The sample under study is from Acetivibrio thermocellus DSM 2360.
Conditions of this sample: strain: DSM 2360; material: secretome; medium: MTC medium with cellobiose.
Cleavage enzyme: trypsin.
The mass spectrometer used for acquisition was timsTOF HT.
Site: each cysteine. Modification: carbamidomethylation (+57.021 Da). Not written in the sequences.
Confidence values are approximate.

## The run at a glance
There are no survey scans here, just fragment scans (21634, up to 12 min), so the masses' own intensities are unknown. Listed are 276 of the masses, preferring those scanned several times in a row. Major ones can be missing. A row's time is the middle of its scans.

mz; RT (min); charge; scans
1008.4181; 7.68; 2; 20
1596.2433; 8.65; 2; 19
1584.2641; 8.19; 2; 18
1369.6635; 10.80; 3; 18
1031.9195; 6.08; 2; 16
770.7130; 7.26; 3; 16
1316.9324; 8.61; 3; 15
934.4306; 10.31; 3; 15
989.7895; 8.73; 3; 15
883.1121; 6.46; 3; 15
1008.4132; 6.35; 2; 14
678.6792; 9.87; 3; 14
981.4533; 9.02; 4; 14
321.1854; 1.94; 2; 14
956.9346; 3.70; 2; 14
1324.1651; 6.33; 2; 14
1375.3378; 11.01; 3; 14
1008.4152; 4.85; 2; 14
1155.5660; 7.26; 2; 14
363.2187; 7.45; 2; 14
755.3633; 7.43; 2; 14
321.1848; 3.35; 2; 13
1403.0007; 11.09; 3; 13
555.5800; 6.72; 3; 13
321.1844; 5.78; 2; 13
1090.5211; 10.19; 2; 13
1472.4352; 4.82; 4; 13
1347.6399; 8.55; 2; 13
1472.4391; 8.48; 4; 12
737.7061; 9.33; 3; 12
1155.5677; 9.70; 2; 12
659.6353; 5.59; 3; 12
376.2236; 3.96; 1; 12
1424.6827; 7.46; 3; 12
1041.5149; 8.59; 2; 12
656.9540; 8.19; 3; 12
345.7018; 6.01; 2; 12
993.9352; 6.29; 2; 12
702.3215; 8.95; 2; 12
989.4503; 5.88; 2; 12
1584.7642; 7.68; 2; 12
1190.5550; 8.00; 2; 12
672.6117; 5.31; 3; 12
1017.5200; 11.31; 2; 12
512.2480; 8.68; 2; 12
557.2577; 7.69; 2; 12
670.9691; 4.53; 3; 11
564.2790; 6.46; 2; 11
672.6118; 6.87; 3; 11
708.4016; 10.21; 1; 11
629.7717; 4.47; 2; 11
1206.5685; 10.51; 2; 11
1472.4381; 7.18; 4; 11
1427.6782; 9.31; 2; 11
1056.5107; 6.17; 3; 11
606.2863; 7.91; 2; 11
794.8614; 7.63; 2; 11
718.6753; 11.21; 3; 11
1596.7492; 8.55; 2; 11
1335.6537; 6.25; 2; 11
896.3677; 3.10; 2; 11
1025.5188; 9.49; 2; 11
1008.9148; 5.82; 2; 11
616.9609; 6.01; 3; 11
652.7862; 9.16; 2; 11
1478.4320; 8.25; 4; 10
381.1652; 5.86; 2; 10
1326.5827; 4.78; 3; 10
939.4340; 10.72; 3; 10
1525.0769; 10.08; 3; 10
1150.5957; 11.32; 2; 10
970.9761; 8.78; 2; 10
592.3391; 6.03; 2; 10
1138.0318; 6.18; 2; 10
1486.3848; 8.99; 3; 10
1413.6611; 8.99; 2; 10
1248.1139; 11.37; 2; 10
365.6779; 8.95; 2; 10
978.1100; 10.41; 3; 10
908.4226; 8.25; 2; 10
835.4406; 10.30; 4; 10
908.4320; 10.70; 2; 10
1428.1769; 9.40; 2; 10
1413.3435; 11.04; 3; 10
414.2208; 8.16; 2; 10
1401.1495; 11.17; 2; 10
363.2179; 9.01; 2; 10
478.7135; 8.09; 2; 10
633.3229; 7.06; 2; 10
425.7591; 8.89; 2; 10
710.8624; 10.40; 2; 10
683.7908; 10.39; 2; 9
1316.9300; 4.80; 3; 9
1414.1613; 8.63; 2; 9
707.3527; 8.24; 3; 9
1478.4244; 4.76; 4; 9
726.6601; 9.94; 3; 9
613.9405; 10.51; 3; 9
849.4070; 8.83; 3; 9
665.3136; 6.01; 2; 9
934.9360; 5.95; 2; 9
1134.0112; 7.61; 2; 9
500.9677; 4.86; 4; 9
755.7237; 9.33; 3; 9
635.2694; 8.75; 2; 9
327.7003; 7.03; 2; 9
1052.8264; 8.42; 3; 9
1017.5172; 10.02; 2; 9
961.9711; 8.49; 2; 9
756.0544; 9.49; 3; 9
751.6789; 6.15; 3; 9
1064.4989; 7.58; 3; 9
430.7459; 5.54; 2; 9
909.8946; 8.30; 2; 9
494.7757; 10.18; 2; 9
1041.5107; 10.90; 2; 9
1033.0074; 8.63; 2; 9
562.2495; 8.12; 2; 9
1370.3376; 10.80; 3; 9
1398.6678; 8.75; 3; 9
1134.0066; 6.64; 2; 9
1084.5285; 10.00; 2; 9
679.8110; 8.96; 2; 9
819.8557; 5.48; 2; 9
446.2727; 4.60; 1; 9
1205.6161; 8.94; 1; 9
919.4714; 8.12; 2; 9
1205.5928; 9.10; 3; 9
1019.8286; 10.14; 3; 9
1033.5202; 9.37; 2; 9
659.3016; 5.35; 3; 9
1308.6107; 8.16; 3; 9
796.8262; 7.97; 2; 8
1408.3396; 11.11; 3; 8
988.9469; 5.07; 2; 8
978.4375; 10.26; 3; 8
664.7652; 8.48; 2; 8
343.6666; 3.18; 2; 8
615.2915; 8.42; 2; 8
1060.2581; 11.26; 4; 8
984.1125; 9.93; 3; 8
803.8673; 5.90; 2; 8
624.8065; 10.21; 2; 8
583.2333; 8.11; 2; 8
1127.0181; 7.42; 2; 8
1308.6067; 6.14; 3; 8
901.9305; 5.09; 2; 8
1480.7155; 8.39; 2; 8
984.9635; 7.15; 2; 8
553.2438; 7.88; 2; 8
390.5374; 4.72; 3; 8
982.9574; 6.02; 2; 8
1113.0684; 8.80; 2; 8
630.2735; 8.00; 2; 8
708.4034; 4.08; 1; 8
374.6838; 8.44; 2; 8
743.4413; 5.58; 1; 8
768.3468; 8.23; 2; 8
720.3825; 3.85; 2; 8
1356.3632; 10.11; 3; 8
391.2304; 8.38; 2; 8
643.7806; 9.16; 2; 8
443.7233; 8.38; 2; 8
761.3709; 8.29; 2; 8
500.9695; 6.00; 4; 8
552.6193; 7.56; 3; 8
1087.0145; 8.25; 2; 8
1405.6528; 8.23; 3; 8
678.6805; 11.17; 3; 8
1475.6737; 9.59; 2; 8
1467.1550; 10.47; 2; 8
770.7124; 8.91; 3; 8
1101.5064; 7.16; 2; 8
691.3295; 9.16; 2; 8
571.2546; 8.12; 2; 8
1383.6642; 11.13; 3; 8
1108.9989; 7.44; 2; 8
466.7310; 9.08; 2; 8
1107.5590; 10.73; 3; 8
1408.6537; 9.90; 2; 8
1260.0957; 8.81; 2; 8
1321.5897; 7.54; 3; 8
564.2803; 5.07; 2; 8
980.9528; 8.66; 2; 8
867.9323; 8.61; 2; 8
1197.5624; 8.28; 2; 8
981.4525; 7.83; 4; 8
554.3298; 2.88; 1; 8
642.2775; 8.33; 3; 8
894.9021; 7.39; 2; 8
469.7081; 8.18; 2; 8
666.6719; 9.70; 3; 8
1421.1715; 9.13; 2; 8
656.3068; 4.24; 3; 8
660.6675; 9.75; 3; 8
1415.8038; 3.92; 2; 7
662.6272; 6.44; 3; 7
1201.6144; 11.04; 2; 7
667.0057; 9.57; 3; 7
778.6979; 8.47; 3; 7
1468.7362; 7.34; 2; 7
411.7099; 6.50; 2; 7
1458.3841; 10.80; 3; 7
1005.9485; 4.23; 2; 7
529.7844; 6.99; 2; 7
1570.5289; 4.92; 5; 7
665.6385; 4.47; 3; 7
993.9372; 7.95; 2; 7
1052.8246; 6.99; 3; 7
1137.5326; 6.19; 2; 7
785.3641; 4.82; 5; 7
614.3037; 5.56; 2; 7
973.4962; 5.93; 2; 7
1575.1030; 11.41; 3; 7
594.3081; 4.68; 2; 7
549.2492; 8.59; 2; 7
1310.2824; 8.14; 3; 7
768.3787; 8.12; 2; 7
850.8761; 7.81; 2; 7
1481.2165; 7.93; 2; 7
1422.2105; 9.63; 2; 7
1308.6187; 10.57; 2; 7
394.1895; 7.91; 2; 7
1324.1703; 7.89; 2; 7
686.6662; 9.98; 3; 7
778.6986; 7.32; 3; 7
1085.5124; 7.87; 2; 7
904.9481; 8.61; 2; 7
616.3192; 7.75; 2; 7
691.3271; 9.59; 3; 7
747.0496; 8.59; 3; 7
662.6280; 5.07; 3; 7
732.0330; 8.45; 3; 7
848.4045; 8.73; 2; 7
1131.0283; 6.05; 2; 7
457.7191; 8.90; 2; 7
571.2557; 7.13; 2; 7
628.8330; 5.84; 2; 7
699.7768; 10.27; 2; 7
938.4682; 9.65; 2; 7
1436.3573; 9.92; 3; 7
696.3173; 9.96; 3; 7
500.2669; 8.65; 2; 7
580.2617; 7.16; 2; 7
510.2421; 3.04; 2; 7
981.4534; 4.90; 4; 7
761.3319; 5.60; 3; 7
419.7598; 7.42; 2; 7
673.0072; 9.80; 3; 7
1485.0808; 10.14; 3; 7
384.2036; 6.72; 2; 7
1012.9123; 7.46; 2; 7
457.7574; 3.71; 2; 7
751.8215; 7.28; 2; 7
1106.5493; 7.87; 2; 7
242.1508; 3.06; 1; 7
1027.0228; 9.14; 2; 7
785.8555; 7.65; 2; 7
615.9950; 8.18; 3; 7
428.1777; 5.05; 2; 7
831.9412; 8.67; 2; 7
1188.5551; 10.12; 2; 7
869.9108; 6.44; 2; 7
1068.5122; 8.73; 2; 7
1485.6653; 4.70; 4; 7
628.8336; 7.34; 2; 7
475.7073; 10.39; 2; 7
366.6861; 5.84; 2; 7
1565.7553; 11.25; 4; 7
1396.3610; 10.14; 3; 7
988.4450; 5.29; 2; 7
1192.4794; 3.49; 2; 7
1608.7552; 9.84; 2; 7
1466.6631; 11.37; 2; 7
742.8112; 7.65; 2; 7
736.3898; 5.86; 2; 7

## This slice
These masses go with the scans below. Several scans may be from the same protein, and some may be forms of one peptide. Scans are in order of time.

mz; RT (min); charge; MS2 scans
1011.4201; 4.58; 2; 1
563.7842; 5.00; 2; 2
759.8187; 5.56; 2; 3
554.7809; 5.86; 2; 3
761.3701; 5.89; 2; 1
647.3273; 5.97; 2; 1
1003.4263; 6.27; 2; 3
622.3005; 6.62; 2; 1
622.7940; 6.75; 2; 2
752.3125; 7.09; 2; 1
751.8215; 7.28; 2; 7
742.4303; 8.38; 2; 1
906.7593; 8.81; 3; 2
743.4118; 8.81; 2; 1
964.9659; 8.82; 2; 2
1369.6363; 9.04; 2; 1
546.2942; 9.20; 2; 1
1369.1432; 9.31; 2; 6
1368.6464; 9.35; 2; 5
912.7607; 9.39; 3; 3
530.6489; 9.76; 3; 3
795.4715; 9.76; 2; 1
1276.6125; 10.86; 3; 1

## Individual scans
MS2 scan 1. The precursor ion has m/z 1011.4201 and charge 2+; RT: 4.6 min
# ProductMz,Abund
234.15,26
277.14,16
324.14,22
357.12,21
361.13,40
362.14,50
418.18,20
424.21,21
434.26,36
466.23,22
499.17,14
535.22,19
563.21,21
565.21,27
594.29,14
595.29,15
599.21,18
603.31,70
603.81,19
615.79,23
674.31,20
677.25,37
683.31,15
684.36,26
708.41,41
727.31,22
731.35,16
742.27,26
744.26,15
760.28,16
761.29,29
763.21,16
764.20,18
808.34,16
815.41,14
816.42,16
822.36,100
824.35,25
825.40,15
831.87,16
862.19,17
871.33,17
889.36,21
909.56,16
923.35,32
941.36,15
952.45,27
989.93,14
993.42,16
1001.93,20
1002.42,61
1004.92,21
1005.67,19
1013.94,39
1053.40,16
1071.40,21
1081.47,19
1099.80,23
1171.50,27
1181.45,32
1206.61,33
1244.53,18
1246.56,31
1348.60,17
Proposed peptide: STGDW(ox)NTYEEQTCSISK
Probability: 90%
Peak identities: 234.15 -> y2 | 434.26 -> y4 | 594.29 -> y5 | 952.45 -> y8 | 1081.47 -> y9 | 1244.53 -> y10 | 361.13 -> b4 | 563.21 -> b5 | 677.25 -> b6 | 941.36 -> b8 | 822.36 -> y13-H2O++ | 760.28 -> b7-H2O | 923.35 -> b8-H2O | 1053.40 -> b9-NH3 | 1181.45 -> b10-H2O | 1002.42 -> precursor-H2O++

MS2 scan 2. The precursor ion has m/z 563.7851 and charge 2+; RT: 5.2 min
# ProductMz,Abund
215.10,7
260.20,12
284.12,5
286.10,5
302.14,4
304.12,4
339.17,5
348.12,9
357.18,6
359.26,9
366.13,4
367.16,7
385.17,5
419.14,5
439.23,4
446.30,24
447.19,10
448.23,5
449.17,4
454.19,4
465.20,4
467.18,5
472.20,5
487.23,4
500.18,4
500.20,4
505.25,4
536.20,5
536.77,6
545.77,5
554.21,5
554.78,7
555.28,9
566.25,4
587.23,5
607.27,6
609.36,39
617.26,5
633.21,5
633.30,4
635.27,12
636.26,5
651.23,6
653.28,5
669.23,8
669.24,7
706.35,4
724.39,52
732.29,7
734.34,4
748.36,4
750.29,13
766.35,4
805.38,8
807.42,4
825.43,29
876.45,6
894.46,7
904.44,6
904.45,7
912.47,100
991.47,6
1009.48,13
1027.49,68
Proposed peptide: VDSTDYSVLK
Probability: 99%
Peak identities: 260.20 -> y2 | 359.26 -> y3 | 446.30 -> y4 | 609.36 -> y5 | 724.39 -> y6 | 825.43 -> y7 | 912.47 -> y8 | 1027.49 -> y9 | 215.10 -> b2 | 302.14 -> b3 | 807.42 -> y7-H2O | 894.46 -> y8-H2O | 448.23 -> y8-NH3++ | 1009.48 -> y9-H2O | 505.25 -> y9-H2O++ | 284.12 -> b3-H2O | 385.17 -> b4-H2O | 500.20 -> b5-H2O | 750.29 -> b7-H2O | 554.78 -> precursor-H2O++ | 555.28 -> precursor-NH3++ | 286.10 -> internal-DST-H2O | 304.12 -> internal-DST | 348.12 -> internal-DYS-H2O | 366.13 -> internal-DYS | 419.14 -> internal-DSTD | 465.20 -> internal-DYSV | 467.18 -> internal-STDY

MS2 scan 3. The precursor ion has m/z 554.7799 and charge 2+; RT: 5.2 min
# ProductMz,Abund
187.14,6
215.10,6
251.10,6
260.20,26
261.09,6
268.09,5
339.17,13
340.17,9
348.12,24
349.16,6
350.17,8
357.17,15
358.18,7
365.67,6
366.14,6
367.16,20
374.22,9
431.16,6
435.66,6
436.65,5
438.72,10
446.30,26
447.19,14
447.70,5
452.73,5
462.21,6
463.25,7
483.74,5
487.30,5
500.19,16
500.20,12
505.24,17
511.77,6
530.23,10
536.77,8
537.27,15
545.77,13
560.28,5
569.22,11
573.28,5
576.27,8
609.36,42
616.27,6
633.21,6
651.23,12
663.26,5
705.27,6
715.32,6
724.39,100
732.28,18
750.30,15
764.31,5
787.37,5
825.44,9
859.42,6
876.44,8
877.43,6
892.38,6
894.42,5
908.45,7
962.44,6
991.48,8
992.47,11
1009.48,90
Relative to scan 2, the neutral mass is about 18.01 Da lighter. Recurring here: scan 2's b2, y2, y4, y5, y6 and y7. Moved by the same mass: that scan's y9 to 1009.48.
Proposed peptide: VDS(-h2o)TDYSVLK
Probability: 75%
Other contenders: VDST(-h2o)DYSVLK - 15%
Peak identities (first sequence): 260.20 -> y2 | 446.30 -> y4 | 609.36 -> y5 | 724.39 -> y6 | 825.44 -> y7 | 1009.48 -> y9 | 505.24 -> y9++ | 215.10 -> b2 | 500.20 -> b5 | 663.26 -> b6 | 750.30 -> b7 | 962.44 -> b9 | 876.44 -> y8-H2O | 877.43 -> y8-NH3 | 438.72 -> y8-H2O++ | 991.48 -> y9-H2O | 992.47 -> y9-NH3 | 367.16 -> b4-H2O | 732.28 -> b7-H2O | 545.77 -> precursor-H2O++ | 251.10 -> internal-YS | 463.25 -> internal-YSVL

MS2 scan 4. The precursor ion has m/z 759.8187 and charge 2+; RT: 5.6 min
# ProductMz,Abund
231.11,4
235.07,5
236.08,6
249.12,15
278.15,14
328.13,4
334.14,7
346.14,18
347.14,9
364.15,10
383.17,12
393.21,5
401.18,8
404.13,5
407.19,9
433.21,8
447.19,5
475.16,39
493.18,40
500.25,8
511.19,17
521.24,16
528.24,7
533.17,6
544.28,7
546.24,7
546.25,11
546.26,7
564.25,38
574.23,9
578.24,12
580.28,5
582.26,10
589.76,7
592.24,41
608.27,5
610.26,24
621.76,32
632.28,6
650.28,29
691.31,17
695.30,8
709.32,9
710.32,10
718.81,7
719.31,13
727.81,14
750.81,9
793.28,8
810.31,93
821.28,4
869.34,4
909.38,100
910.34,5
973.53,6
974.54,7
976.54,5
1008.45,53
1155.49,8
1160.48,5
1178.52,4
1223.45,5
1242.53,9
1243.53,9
Proposed peptide: EFSM(ox)VVCENEMK
Probability: 99%
Peak identities: 278.15 -> y2 | 407.19 -> y3 | 521.24 -> y4 | 650.28 -> y5 | 810.31 -> y6 | 909.38 -> y7 | 1008.45 -> y8 | 1155.49 -> y9 | 578.24 -> y9++ | 1242.53 -> y10 | 621.76 -> y10++ | 695.30 -> y11++ | 364.15 -> b3 | 511.19 -> b4 | 610.26 -> b5 | 709.32 -> b6 | 869.34 -> b7 | 632.28 -> y5-H2O | 793.28 -> y6-NH3 | 1178.52 -> y10-CH4SO | 589.76 -> y10-CH4SO++ | 346.14 -> b3-H2O | 493.18 -> b4-H2O | 546.26 -> b5-CH4SO | 592.24 -> b5-H2O | 691.31 -> b6-H2O | 1223.45 -> b10-H2O | 249.12 -> a2 | 582.26 -> a5 | 727.81 -> precursor-CH4SO++ | 750.81 -> precursor-H2O++ | 235.07 -> internal-SM(ox) | 334.14 -> internal-SM(ox)V | 433.21 -> internal-SM(ox)VV | 533.17 -> internal-CENE | 1243.53 -> y10 iso1

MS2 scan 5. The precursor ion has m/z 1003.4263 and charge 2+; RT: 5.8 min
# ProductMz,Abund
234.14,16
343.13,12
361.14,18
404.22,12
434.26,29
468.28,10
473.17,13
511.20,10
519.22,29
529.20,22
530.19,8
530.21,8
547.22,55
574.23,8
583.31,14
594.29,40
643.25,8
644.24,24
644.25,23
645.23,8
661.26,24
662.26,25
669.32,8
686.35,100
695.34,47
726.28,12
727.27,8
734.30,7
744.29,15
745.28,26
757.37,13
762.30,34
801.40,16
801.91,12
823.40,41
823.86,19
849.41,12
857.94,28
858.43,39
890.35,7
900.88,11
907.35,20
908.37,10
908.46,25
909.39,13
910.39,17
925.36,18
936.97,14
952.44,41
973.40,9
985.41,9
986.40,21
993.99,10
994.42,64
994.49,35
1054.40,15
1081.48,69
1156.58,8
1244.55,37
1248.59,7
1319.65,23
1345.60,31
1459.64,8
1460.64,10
Compared with scan 1, this peptide measures about 15.99 Da lighter. Shared peaks include that scan's b4, y2, y4, y5, y8, y9 and y10. Moved by the same mass: that scan's b5 to 547.22, b6 to 661.26, b8 to 925.36.
Proposed peptide: STGDWNTYEEQTCSISK
Probability: 99%
Peak identities: 234.14 -> y2 | 434.26 -> y4 | 594.29 -> y5 | 695.34 -> y6 | 823.40 -> y7 | 952.44 -> y8 | 1081.48 -> y9 | 1244.55 -> y10 | 1345.60 -> y11 | 1459.64 -> y12 | 909.39 -> y15++ | 361.14 -> b4 | 547.22 -> b5 | 661.26 -> b6 | 762.30 -> b7 | 925.36 -> b8 | 1054.40 -> b9 | 900.88 -> y15-NH3++ | 343.13 -> b4-H2O | 529.20 -> b5-H2O | 643.25 -> b6-H2O | 644.24 -> b6-NH3 | 744.29 -> b7-H2O | 745.28 -> b7-NH3 | 907.35 -> b8-H2O | 519.22 -> a5 | 994.42 -> precursor-H2O++ | 1460.64 -> y12 iso1

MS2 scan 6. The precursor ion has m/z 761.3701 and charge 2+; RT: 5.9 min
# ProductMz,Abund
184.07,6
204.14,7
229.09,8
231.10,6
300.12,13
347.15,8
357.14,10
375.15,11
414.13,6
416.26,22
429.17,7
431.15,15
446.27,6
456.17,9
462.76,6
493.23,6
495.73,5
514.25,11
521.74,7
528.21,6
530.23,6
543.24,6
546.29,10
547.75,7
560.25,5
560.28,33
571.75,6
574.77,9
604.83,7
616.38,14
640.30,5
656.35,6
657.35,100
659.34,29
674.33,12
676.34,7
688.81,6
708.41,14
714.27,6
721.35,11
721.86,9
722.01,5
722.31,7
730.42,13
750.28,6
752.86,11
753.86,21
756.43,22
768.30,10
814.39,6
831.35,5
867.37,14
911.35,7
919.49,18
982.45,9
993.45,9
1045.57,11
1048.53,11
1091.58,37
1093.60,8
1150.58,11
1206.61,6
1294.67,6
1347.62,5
Proposed peptide: NNSDPTYNSILQR
Probability: 99%
Peak identities: 416.26 -> y3 | 616.38 -> y5 | 730.42 -> y6 | 1091.58 -> y9 | 546.29 -> y9++ | 1206.61 -> y10 | 229.09 -> b2 | 431.15 -> b4 | 528.21 -> b5 | 1347.62 -> b12 | 414.13 -> b4-NH3 | 752.86 -> precursor-NH3++ | 300.12 -> internal-SDP

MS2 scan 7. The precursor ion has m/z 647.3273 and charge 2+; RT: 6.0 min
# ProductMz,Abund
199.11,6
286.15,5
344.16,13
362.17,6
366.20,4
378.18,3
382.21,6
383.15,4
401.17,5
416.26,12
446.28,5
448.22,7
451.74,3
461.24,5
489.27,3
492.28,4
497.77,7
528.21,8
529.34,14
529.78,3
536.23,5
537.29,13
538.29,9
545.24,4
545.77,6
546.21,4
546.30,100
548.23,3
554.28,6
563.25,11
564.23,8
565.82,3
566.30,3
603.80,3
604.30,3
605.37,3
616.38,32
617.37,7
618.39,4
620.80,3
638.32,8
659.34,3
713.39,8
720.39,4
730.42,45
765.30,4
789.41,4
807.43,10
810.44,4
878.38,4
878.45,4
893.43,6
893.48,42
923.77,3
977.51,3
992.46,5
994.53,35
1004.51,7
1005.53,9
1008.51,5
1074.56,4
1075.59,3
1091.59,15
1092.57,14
Against scan 6, this peptide measures about 228.09 Da lighter. The peaks in common include scan 6's y3, y5, y6, y9 and y9++.
Proposed peptide: SDPTYNSILQR
Probability: 99%
Peak identities: 416.26 -> y3 | 529.34 -> y4 | 616.38 -> y5 | 730.42 -> y6 | 893.48 -> y7 | 994.53 -> y8 | 497.77 -> y8++ | 1091.59 -> y9 | 546.30 -> y9++ | 603.80 -> y10++ | 401.17 -> b4 | 564.23 -> b5 | 765.30 -> b7 | 878.38 -> b8 | 286.15 -> y2-NH3 | 713.39 -> y6-NH3 | 977.51 -> y8-NH3 | 489.27 -> y8-NH3++ | 1074.56 -> y9-NH3 | 537.29 -> y9-H2O++ | 383.15 -> b4-H2O | 546.21 -> b5-H2O | 536.23 -> a5 | 638.32 -> precursor-H2O++ | 199.11 -> internal-PT | 344.16 -> internal-PTY-H2O | 362.17 -> internal-PTY | 563.25 -> internal-PTYNS | 604.30 -> y10++ iso1

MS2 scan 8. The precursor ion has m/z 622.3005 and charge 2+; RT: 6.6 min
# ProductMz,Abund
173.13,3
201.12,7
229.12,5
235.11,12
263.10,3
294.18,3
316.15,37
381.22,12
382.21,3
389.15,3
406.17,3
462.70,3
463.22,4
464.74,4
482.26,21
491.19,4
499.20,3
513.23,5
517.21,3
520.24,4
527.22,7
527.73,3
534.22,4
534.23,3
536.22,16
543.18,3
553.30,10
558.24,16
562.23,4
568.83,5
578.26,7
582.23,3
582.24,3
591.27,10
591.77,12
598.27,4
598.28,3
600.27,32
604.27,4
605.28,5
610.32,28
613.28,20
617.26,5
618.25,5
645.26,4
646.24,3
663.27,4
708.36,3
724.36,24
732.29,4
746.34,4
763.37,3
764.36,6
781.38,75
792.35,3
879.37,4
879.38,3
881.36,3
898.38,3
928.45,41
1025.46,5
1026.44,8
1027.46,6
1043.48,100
Proposed peptide: SIDFGNGATSFK
Probability: 99%
Peak identities: 294.18 -> y2 | 381.22 -> y3 | 482.26 -> y4 | 553.30 -> y5 | 610.32 -> y6 | 724.36 -> y7 | 781.38 -> y8 | 928.45 -> y9 | 464.74 -> y9++ | 1043.48 -> y10 | 201.12 -> b2 | 316.15 -> b3 | 463.22 -> b4 | 520.24 -> b5 | 763.37 -> y8-H2O | 764.36 -> y8-NH3 | 1025.46 -> y10-H2O | 1026.44 -> y10-NH3 | 513.23 -> y10-H2O++ | 617.26 -> b6-NH3 | 173.13 -> a2 | 235.11 -> internal-SF | 263.10 -> internal-DF

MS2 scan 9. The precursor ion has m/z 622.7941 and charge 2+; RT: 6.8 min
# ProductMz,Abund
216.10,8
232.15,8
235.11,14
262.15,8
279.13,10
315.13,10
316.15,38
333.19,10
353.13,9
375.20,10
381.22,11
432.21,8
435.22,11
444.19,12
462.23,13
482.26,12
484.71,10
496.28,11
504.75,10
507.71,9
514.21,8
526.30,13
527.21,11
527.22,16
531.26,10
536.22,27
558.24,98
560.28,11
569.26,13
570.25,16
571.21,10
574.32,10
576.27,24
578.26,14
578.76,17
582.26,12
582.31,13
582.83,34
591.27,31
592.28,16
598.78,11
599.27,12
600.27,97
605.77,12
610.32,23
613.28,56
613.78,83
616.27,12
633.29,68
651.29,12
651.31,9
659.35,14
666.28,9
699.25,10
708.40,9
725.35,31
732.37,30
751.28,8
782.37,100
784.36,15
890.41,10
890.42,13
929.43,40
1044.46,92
Against scan 8, this peptide measures about 0.99 Da heavier. Shared peaks include that scan's b3, y4 and y6. Moved by the same mass: that scan's y7 to 725.35, y8 to 782.37, y9 to 929.43, y10 to 1044.46.
Proposed peptide: SIDFGN(deam)GATSFK
Probability: 99%
Peak identities: 482.26 -> y4 | 610.32 -> y6 | 725.35 -> y7 | 782.37 -> y8 | 929.43 -> y9 | 1044.46 -> y10 | 316.15 -> b3 | 613.78 -> precursor-H2O++

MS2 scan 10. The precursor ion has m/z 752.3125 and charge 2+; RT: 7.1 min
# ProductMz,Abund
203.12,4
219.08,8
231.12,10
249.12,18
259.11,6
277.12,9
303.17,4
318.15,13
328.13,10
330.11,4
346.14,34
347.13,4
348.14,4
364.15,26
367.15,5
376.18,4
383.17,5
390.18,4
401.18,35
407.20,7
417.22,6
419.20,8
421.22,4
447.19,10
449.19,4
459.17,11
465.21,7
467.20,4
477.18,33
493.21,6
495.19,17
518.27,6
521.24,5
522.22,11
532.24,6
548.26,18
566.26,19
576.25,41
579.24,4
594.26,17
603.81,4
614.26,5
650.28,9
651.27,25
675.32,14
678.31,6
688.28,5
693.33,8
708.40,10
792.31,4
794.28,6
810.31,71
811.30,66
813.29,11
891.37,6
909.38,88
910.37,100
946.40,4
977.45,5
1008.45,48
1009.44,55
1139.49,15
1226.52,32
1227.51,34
Against scan 4, this peptide measures about 15.01 Da lighter. Recurring here: that scan's b3 and y3. Moved by the same mass, divided by the ion's charge: scan 4's y10 to 1227.51, y10++ to 614.26.
Proposed peptide: EFSMVVCEN(deam)EMK
Probability: 60%
Other contenders: EFSMVVCENEMK selected as M+1 - 40%
Peak identities (first sequence): 407.20 -> y3 | 522.22 -> y4 | 651.27 -> y5 | 811.30 -> y6 | 910.37 -> y7 | 1009.44 -> y8 | 1227.51 -> y10 | 614.26 -> y10++ | 277.12 -> b2 | 364.15 -> b3 | 495.19 -> b4 | 594.26 -> b5 | 693.33 -> b6 | 259.11 -> b2-H2O | 346.14 -> b3-H2O | 477.18 -> b4-H2O | 576.25 -> b5-H2O | 675.32 -> b6-H2O | 249.12 -> a2 | 467.20 -> a4 | 566.26 -> a5 | 203.12 -> internal-MV-CO | 219.08 -> internal-SM | 231.12 -> internal-MV | 318.15 -> internal-SMV | 417.22 -> internal-SMVV

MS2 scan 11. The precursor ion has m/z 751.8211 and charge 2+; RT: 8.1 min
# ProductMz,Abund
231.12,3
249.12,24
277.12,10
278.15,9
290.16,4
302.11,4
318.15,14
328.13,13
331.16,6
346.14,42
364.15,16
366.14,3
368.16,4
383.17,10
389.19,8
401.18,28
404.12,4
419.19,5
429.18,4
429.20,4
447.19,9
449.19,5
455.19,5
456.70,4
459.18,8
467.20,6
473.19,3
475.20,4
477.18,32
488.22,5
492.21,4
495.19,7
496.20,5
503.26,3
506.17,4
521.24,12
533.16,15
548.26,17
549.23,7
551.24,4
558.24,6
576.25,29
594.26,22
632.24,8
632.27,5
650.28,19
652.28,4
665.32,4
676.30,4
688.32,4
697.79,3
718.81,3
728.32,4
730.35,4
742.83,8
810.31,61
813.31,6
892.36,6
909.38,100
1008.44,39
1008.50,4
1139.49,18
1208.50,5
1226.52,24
Against scan 4, the neutral mass is about 16.00 Da lighter. The peaks in common include scan 4's b3, y2, y4, y5, y6, y7 and y8. Shifted by that mass: scan 4's b4 to 495.19, b5 to 594.26, y9 to 1139.49, y10 to 1226.52.
Proposed peptide: EFSMVVCENEMK
Probability: 99%
Peak identities: 278.15 -> y2 | 521.24 -> y4 | 650.28 -> y5 | 810.31 -> y6 | 909.38 -> y7 | 455.19 -> y7++ | 1008.44 -> y8 | 1139.49 -> y9 | 1226.52 -> y10 | 277.12 -> b2 | 364.15 -> b3 | 495.19 -> b4 | 594.26 -> b5 | 389.19 -> y3-H2O | 632.27 -> y5-H2O | 892.36 -> y7-NH3 | 1208.50 -> y10-H2O | 346.14 -> b3-H2O | 477.18 -> b4-H2O | 576.25 -> b5-H2O | 249.12 -> a2 | 467.20 -> a4 | 742.83 -> precursor-H2O++ | 231.12 -> internal-MV | 318.15 -> internal-SMV | 488.22 -> internal-VVCE | 533.16 -> internal-CENE

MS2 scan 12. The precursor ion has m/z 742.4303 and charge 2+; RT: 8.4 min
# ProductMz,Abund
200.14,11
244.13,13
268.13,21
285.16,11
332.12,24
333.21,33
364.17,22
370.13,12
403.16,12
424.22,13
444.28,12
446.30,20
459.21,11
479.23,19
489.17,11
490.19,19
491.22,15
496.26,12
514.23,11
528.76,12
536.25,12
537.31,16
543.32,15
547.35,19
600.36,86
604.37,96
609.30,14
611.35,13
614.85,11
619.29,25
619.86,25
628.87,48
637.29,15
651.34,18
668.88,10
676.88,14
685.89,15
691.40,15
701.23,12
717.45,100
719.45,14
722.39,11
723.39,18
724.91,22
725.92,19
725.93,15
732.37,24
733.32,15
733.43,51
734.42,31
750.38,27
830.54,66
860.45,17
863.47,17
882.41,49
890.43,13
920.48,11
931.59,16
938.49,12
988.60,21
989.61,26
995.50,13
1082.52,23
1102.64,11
Proposed peptide: LNGPNGTLIGTLSVK
Probability: 99%
Peak identities: 333.21 -> y3 | 446.30 -> y4 | 547.35 -> y5 | 604.37 -> y6 | 717.45 -> y7 | 830.54 -> y8 | 931.59 -> y9 | 988.60 -> y10 | 1102.64 -> y11 | 600.36 -> y12++ | 628.87 -> y13++ | 685.89 -> y14++ | 285.16 -> b3 | 496.26 -> b5 | 543.32 -> y11-NH3++ | 619.86 -> y13-H2O++ | 676.88 -> y14-H2O++ | 268.13 -> b3-NH3 | 479.23 -> b5-NH3 | 536.25 -> b6-NH3 | 637.29 -> b7-NH3 | 750.38 -> b8-NH3 | 863.47 -> b9-NH3 | 920.48 -> b10-NH3 | 200.14 -> a2 | 733.43 -> precursor-H2O++

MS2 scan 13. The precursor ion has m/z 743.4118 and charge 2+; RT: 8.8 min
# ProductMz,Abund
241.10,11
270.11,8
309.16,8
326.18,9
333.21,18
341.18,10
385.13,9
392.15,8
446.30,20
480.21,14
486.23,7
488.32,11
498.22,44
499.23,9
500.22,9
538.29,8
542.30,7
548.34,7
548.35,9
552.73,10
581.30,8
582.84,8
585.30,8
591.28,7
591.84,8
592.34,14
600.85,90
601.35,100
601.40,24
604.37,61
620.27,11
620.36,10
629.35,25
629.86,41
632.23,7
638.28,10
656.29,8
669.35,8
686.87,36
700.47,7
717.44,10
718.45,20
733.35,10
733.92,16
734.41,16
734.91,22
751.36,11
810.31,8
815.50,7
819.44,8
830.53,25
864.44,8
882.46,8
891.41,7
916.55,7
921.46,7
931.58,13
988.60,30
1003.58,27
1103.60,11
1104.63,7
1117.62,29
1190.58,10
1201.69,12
Relative to scan 12, the neutral mass is about 1.96 Da heavier. Shared peaks include that scan's y3, y4, y6, y7, y8, y9 and y10. Shifted by that mass, divided by the ion's charge: scan 12's b5 to 498.22, y14++ to 686.87.
Proposed peptide: LN(deam)GPN(deam)GTLIGTLSVK
Probability: 98%
Peak identities: 333.21 -> y3 | 446.30 -> y4 | 604.37 -> y6 | 717.44 -> y7 | 830.53 -> y8 | 931.58 -> y9 | 988.60 -> y10 | 600.85 -> y12++ | 629.35 -> y13++ | 686.87 -> y14++ | 498.22 -> b5 | 656.29 -> b7 | 882.46 -> b9 | 591.84 -> y12-H2O++ | 592.34 -> y12-NH3++ | 620.36 -> y13-H2O++ | 480.21 -> b5-H2O | 638.28 -> b7-H2O | 751.36 -> b8-H2O | 864.44 -> b9-H2O | 921.46 -> b10-H2O | 734.41 -> precursor-H2O++ | 734.91 -> precursor-NH3++ | 270.11 -> internal-N(deam)GP | 385.13 -> internal-N(deam)GPN(deam) | 601.35 -> y12++ iso1

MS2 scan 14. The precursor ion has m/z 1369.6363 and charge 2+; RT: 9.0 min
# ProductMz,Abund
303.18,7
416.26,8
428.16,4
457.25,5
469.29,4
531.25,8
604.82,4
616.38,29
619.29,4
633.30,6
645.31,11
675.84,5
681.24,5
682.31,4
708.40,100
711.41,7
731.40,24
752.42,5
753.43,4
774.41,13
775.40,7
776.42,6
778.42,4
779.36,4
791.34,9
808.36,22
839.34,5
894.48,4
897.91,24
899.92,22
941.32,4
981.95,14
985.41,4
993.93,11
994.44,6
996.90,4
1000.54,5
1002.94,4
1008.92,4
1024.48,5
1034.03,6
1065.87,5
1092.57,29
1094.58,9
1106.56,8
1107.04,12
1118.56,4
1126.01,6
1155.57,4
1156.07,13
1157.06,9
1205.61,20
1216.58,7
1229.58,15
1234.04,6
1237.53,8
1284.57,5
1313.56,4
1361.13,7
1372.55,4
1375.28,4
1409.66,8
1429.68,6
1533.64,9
Proposed peptide: IGTCVNYPFYNN(deam)SDPTYN(deam)SILQR
Probability: 55%
Other contenders: IGTCVNYPFYNNSDPTYN(deam)SILQR selected as M+1 - 30%; IGTCVNYPFYN(deam)NSDPTYN(deam)SILQR - 10%
Peak identities (first sequence): 303.18 -> y2 | 416.26 -> y3 | 616.38 -> y5 | 731.40 -> y6 | 894.48 -> y7 | 1092.57 -> y9 | 1409.66 -> y12 | 1234.04 -> y20++ | 1284.57 -> y21++ | 531.25 -> b5 | 645.31 -> b6 | 808.36 -> b7 | 791.34 -> b7-NH3 | 1361.13 -> precursor-NH3++

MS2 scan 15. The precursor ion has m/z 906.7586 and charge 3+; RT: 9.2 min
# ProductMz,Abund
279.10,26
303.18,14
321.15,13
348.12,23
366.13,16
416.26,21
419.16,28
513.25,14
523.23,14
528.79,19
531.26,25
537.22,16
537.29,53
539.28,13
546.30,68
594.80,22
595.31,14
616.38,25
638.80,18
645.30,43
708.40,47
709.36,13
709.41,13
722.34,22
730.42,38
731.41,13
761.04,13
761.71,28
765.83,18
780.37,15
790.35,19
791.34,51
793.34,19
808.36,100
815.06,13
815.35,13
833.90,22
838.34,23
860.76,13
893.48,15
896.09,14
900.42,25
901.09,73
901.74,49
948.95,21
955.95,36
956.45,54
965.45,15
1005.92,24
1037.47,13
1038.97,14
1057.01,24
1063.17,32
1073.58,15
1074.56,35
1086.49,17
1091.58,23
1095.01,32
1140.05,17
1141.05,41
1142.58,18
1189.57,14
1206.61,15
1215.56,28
Compared with scan 6, this peptide measures about 1196.53 Da heavier. Shared peaks include that scan's y3, y5, y6, y9, y9++ and y10.
Proposed peptide: IGTCVNYPFYNNS(-h2o)DPTYNSILQR
Probability: 75%
Other contenders: IGTCVNYPFYNNSD(-h2o)PTYNSILQR - 10%
Peak identities (first sequence): 303.18 -> y2 | 416.26 -> y3 | 616.38 -> y5 | 730.42 -> y6 | 893.48 -> y7 | 1091.58 -> y9 | 546.30 -> y9++ | 1206.61 -> y10 | 833.90 -> y14++ | 955.95 -> y16++ | 1037.47 -> y17++ | 531.26 -> b5 | 645.30 -> b6 | 808.36 -> b7 | 1215.56 -> b10 | 1073.58 -> y9-H2O | 1074.56 -> y9-NH3 | 537.29 -> y9-H2O++ | 1189.57 -> y10-NH3 | 594.80 -> y10-H2O++ | 513.25 -> b5-H2O | 790.35 -> b7-H2O | 791.34 -> b7-NH3 | 780.37 -> a7 | 901.09 -> precursor-NH3+++ | 956.45 -> y16++ iso1

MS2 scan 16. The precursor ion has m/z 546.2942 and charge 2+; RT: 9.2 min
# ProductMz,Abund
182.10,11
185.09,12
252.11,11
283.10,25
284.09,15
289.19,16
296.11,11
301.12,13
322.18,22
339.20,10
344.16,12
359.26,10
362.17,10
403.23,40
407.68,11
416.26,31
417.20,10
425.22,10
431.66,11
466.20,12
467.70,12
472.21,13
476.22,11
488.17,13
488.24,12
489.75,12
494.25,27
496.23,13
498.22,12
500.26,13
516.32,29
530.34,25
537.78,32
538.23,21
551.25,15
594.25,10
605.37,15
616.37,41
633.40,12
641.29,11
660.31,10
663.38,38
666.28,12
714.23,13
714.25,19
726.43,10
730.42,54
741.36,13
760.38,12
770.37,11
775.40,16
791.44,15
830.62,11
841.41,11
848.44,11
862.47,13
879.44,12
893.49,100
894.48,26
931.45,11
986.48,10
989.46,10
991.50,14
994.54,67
Compared with scan 7, the neutral mass is about 202.07 Da lighter. The peaks in common include scan 7's y3, y5, y6, y7 and y8.
Proposed peptide: PTYNSILQR
Probability: 99%
Peak identities: 416.26 -> y3 | 616.37 -> y5 | 730.42 -> y6 | 893.49 -> y7 | 994.54 -> y8 | 362.17 -> b3 | 476.22 -> b4 | 344.16 -> b3-H2O | 537.78 -> precursor-NH3++

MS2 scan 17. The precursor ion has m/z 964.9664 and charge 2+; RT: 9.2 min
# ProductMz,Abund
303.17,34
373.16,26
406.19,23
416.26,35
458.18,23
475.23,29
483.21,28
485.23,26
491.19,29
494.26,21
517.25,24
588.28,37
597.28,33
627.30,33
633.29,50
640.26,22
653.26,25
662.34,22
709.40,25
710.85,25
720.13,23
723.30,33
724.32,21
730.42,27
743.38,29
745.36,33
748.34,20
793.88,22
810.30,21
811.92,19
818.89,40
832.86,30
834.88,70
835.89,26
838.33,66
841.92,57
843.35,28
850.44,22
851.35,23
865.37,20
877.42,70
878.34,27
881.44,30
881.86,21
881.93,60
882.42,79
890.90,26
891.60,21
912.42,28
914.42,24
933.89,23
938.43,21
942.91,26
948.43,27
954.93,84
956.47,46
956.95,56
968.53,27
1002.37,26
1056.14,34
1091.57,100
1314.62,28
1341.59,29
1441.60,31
Compared with scan 6, the neutral mass is about 407.19 Da heavier. Recurring here: scan 6's y3, y6 and y9. Shifted by that mass: scan 6's b4 to 838.33 (b7 here).
Proposed peptide: PFYNNSDPTYNSILQR
Probability: 70%
Peak identities: 303.17 -> y2 | 416.26 -> y3 | 730.42 -> y6 | 1091.57 -> y9 | 723.30 -> b6 | 838.33 -> b7

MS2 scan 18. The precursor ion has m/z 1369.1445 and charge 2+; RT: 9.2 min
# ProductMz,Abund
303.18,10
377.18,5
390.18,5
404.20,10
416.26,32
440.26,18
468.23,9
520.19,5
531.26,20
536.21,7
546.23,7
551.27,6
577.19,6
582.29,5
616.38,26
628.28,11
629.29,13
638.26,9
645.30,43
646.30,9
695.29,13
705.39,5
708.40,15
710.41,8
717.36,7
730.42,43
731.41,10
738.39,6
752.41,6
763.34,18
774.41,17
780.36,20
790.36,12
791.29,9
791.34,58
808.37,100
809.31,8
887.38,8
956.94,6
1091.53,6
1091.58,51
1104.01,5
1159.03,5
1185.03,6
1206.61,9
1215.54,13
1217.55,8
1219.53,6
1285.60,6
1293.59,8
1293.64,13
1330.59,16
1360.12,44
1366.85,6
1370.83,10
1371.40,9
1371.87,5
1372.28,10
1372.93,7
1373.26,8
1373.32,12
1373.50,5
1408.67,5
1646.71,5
Against scan 6, the neutral mass is about 1215.55 Da heavier. Recurring here: scan 6's y3, y5, y6, y9 and y10. Moved by the same mass: that scan's b4 to 1646.71 (b14 here).
Proposed peptide: IGTCVNYPFYNN(deam)SDPTYNSILQR
Probability: 65%
Other contenders: IGTCVNYPFYNNSDPTYNSILQR selected as M+1 - 30%
Peak identities (first sequence): 303.18 -> y2 | 416.26 -> y3 | 616.38 -> y5 | 730.42 -> y6 | 1091.58 -> y9 | 1206.61 -> y10 | 1293.64 -> y11 | 1408.67 -> y12 | 1104.01 -> y18++ | 531.26 -> b5 | 645.30 -> b6 | 808.37 -> b7 | 1215.54 -> b10 | 1646.71 -> b14 | 956.94 -> y16-NH3++ | 628.28 -> b6-NH3 | 790.36 -> b7-H2O | 791.34 -> b7-NH3 | 1360.12 -> precursor-H2O++ | 377.18 -> internal-VNY

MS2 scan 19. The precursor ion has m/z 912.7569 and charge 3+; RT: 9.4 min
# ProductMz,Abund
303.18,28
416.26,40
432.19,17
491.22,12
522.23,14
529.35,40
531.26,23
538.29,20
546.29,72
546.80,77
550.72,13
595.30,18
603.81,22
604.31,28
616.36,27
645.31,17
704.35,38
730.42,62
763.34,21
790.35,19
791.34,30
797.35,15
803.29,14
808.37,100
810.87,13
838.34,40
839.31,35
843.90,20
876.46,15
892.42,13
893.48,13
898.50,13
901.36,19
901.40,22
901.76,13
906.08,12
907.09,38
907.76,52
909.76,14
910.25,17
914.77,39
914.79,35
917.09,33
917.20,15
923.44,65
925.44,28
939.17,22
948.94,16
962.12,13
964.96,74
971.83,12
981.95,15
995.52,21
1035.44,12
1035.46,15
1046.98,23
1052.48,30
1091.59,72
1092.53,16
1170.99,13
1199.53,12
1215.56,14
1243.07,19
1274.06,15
Relative to scan 6, this peptide measures about 1214.52 Da heavier. Recurring here: that scan's y3, y6, y9 and y9++.
Proposed peptide: IGTCVNYPFYNNSDPTYNSILQR
Probability: 99%
Peak identities: 303.18 -> y2 | 416.26 -> y3 | 529.35 -> y4 | 730.42 -> y6 | 893.48 -> y7 | 1091.59 -> y9 | 546.29 -> y9++ | 603.81 -> y10++ | 704.35 -> y12++ | 964.96 -> y16++ | 432.19 -> b4 | 531.26 -> b5 | 645.31 -> b6 | 808.37 -> b7 | 1052.48 -> b9 | 1215.56 -> b10 | 876.46 -> y7-NH3 | 595.30 -> y10-NH3++ | 790.35 -> b7-H2O | 791.34 -> b7-NH3 | 1035.46 -> b9-NH3 | 907.09 -> precursor-NH3+++ | 546.80 -> y9++ iso1

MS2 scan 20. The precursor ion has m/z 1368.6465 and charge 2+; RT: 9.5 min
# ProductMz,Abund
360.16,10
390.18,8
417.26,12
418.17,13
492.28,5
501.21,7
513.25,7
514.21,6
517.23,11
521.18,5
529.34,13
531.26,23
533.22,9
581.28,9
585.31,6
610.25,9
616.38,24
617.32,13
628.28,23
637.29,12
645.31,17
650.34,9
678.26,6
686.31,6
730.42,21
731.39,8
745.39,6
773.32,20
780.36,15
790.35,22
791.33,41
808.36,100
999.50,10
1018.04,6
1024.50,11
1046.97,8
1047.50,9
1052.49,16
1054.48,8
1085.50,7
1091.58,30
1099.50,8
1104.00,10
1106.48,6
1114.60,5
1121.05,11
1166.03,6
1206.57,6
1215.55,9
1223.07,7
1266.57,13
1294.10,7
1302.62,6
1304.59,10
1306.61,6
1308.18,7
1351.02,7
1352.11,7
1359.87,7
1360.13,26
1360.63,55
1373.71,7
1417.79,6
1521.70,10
Same neutral mass as scan 19, in a different charge state and at about the same time. The peaks in common include that scan's b5, b6, b7, b9, b10, y4, y6 and y9.
Proposed peptide: IGTCVNYPFYNNSDPTYNSILQR
Probability: 90%
Peak identities: 529.34 -> y4 | 616.38 -> y5 | 730.42 -> y6 | 1091.58 -> y9 | 1521.70 -> y13 | 531.26 -> b5 | 645.31 -> b6 | 808.36 -> b7 | 1052.49 -> b9 | 1215.55 -> b10 | 513.25 -> b5-H2O | 628.28 -> b6-NH3 | 790.35 -> b7-H2O | 791.33 -> b7-NH3 | 1360.13 -> precursor-NH3++ | 1360.63 -> precursor-NH3++ iso1

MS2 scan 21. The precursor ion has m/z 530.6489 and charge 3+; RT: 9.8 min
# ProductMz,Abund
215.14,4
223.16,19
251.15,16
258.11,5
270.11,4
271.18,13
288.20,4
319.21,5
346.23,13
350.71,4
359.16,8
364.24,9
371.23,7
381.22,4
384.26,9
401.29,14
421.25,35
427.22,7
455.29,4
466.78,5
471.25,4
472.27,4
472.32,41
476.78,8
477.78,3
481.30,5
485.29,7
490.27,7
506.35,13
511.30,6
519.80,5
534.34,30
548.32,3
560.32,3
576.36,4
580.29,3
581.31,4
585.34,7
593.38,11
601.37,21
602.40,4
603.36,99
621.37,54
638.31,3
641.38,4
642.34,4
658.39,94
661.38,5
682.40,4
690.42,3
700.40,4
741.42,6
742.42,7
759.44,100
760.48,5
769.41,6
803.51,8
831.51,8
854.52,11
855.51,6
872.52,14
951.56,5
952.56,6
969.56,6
Proposed peptide: HLLGISPLTGEALLR
Probability: 99%
Peak identities: 288.20 -> y2 | 401.29 -> y3 | 472.32 -> y4 | 601.37 -> y5 | 658.39 -> y6 | 759.44 -> y7 | 872.52 -> y8 | 969.56 -> y9 | 485.29 -> y9++ | 585.34 -> y11++ | 251.15 -> b2 | 364.24 -> b3 | 421.25 -> b4 | 534.34 -> b5 | 621.37 -> b6 | 831.51 -> b8 | 466.78 -> b9++ | 271.18 -> y2-NH3 | 384.26 -> y3-NH3 | 455.29 -> y4-NH3 | 741.42 -> y7-H2O | 742.42 -> y7-NH3 | 854.52 -> y8-H2O | 855.51 -> y8-NH3 | 951.56 -> y9-H2O | 952.56 -> y9-NH3 | 476.78 -> y9-NH3++ | 519.80 -> y10-H2O++ | 661.38 -> y13-H2O++ | 346.23 -> b3-H2O | 603.36 -> b6-H2O | 350.71 -> b7-H2O++ | 223.16 -> a2 | 506.35 -> a5 | 593.38 -> a6 | 803.51 -> a8 | 215.14 -> internal-LT | 258.11 -> internal-GEA | 359.16 -> internal-TGEA | 371.23 -> internal-LGIS

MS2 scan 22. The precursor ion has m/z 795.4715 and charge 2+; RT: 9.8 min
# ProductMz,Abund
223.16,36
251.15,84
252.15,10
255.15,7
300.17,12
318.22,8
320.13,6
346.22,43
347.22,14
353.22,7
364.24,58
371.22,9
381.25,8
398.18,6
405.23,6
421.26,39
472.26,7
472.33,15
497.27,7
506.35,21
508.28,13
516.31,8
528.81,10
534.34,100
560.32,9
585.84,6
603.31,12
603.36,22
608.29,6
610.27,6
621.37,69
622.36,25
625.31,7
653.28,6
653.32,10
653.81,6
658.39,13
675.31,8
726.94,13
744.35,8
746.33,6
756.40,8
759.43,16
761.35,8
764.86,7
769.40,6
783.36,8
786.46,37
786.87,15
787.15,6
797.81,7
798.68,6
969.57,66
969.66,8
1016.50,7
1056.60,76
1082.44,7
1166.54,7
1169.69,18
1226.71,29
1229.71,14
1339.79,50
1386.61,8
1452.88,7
Same neutral mass as scan 21, in a different charge state and at about the same time. Recurring here: that scan's b3, b4, b5, b6, y4, y6, y7 and y9.
Proposed peptide: HLLGISPLTGEALLR
Probability: 99%
Peak identities: 472.33 -> y4 | 658.39 -> y6 | 759.43 -> y7 | 969.57 -> y9 | 1056.60 -> y10 | 528.81 -> y10++ | 1169.69 -> y11 | 1226.71 -> y12 | 1339.79 -> y13 | 1452.88 -> y14 | 726.94 -> y14++ | 251.15 -> b2 | 364.24 -> b3 | 421.26 -> b4 | 534.34 -> b5 | 621.37 -> b6 | 346.22 -> b3-H2O | 603.36 -> b6-H2O | 223.16 -> a2 | 506.35 -> a5 | 786.46 -> precursor-H2O++

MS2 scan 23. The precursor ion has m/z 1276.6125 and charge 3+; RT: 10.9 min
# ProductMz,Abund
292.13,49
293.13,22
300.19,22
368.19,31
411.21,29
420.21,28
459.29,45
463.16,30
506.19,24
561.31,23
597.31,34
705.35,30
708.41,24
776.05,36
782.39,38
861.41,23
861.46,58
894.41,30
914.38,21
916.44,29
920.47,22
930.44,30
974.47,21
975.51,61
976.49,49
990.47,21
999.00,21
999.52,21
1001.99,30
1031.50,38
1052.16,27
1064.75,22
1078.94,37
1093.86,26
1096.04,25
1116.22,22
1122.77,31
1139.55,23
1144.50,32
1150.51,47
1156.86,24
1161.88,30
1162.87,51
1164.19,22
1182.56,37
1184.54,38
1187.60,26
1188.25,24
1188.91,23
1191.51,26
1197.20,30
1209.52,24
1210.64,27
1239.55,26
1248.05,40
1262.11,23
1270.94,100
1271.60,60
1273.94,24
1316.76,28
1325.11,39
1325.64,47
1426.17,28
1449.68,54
Proposed peptide: GPVNIDWFTFGVESSSTGLGDLN(deam)GDGNINSSDLQALK selected as M+2
Probability: 45%
Other contenders: GPVNIDWFTFGVESSSTGLGDLNGDGNIN(deam)SSDLQALK selected as M+2 - 10%; GPVNIDWFTFGVESSSTGLGDLNGDGN(deam)INSSDLQALK selected as M+2 - 5%
Peak identities (first sequence): 459.29 -> y4 | 861.46 -> y8 | 975.51 -> y9 | 916.44 -> y18++ | 1182.56 -> y24++ | 1325.11 -> y27++ | 368.19 -> b4 | 782.39 -> b7

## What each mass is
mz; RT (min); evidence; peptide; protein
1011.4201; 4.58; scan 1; STGDW(ox)NTYEEQTCSISK; xynZ
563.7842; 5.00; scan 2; VDSTDYSVLK; xynZ
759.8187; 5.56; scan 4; EFSM(ox)VVCENEMK; xynZ
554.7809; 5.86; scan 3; VDS(-h2o)TDYSVLK (site uncertain); xynZ
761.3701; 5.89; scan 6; NNSDPTYNSILQR; xynZ
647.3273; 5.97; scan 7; SDPTYNSILQR; xynZ
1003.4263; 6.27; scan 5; STGDWNTYEEQTCSISK; xynZ
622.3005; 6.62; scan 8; SIDFGNGATSFK; xynZ
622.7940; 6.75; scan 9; SIDFGN(deam)GATSFK; xynZ
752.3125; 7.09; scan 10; EFSMVVCEN(deam)EMK (uncertain); xynZ
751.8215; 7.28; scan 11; EFSMVVCENEMK; xynZ
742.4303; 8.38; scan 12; LNGPNGTLIGTLSVK; xynZ
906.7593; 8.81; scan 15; IGTCVNYPFYNNS(-h2o)DPTYNSILQR (site uncertain); xynZ
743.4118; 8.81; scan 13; LN(deam)GPN(deam)GTLIGTLSVK; xynZ
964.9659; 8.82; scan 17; PFYNNSDPTYNSILQR (uncertain); xynZ, if the peptide is right
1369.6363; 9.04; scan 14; IGTCVNYPFYNN(deam)SDPTYN(deam)SILQR (modification uncertain); xynZ
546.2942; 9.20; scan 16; PTYNSILQR; xynZ
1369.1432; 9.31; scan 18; IGTCVNYPFYNN(deam)SDPTYNSILQR (modification uncertain); xynZ
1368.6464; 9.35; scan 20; IGTCVNYPFYNNSDPTYNSILQR; xynZ
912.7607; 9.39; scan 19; IGTCVNYPFYNNSDPTYNSILQR; xynZ
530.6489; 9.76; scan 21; HLLGISPLTGEALLR; xynZ
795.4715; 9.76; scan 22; HLLGISPLTGEALLR; xynZ
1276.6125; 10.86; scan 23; GPVNIDWFTFGVESSSTGLGDLN(deam)GDGNINSSDLQALK selected as M+2 (only a guess); xynZ, if the peptide is right

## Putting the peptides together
- Scans 1, 2, 3, 4, 5, 6, 7, 8, 9, 10, 11, 12, 13, 14, 15, 16, 18, 19, 20, 21 and 22: 10 peptides of Endo-1,4-beta-xylanase Z (xynZ, P10478). These scans cover residues 340-351, 366-397, 448-462, 471-480 and 529-563 of its 837 residues. Scans 17 and 23 may belong here too.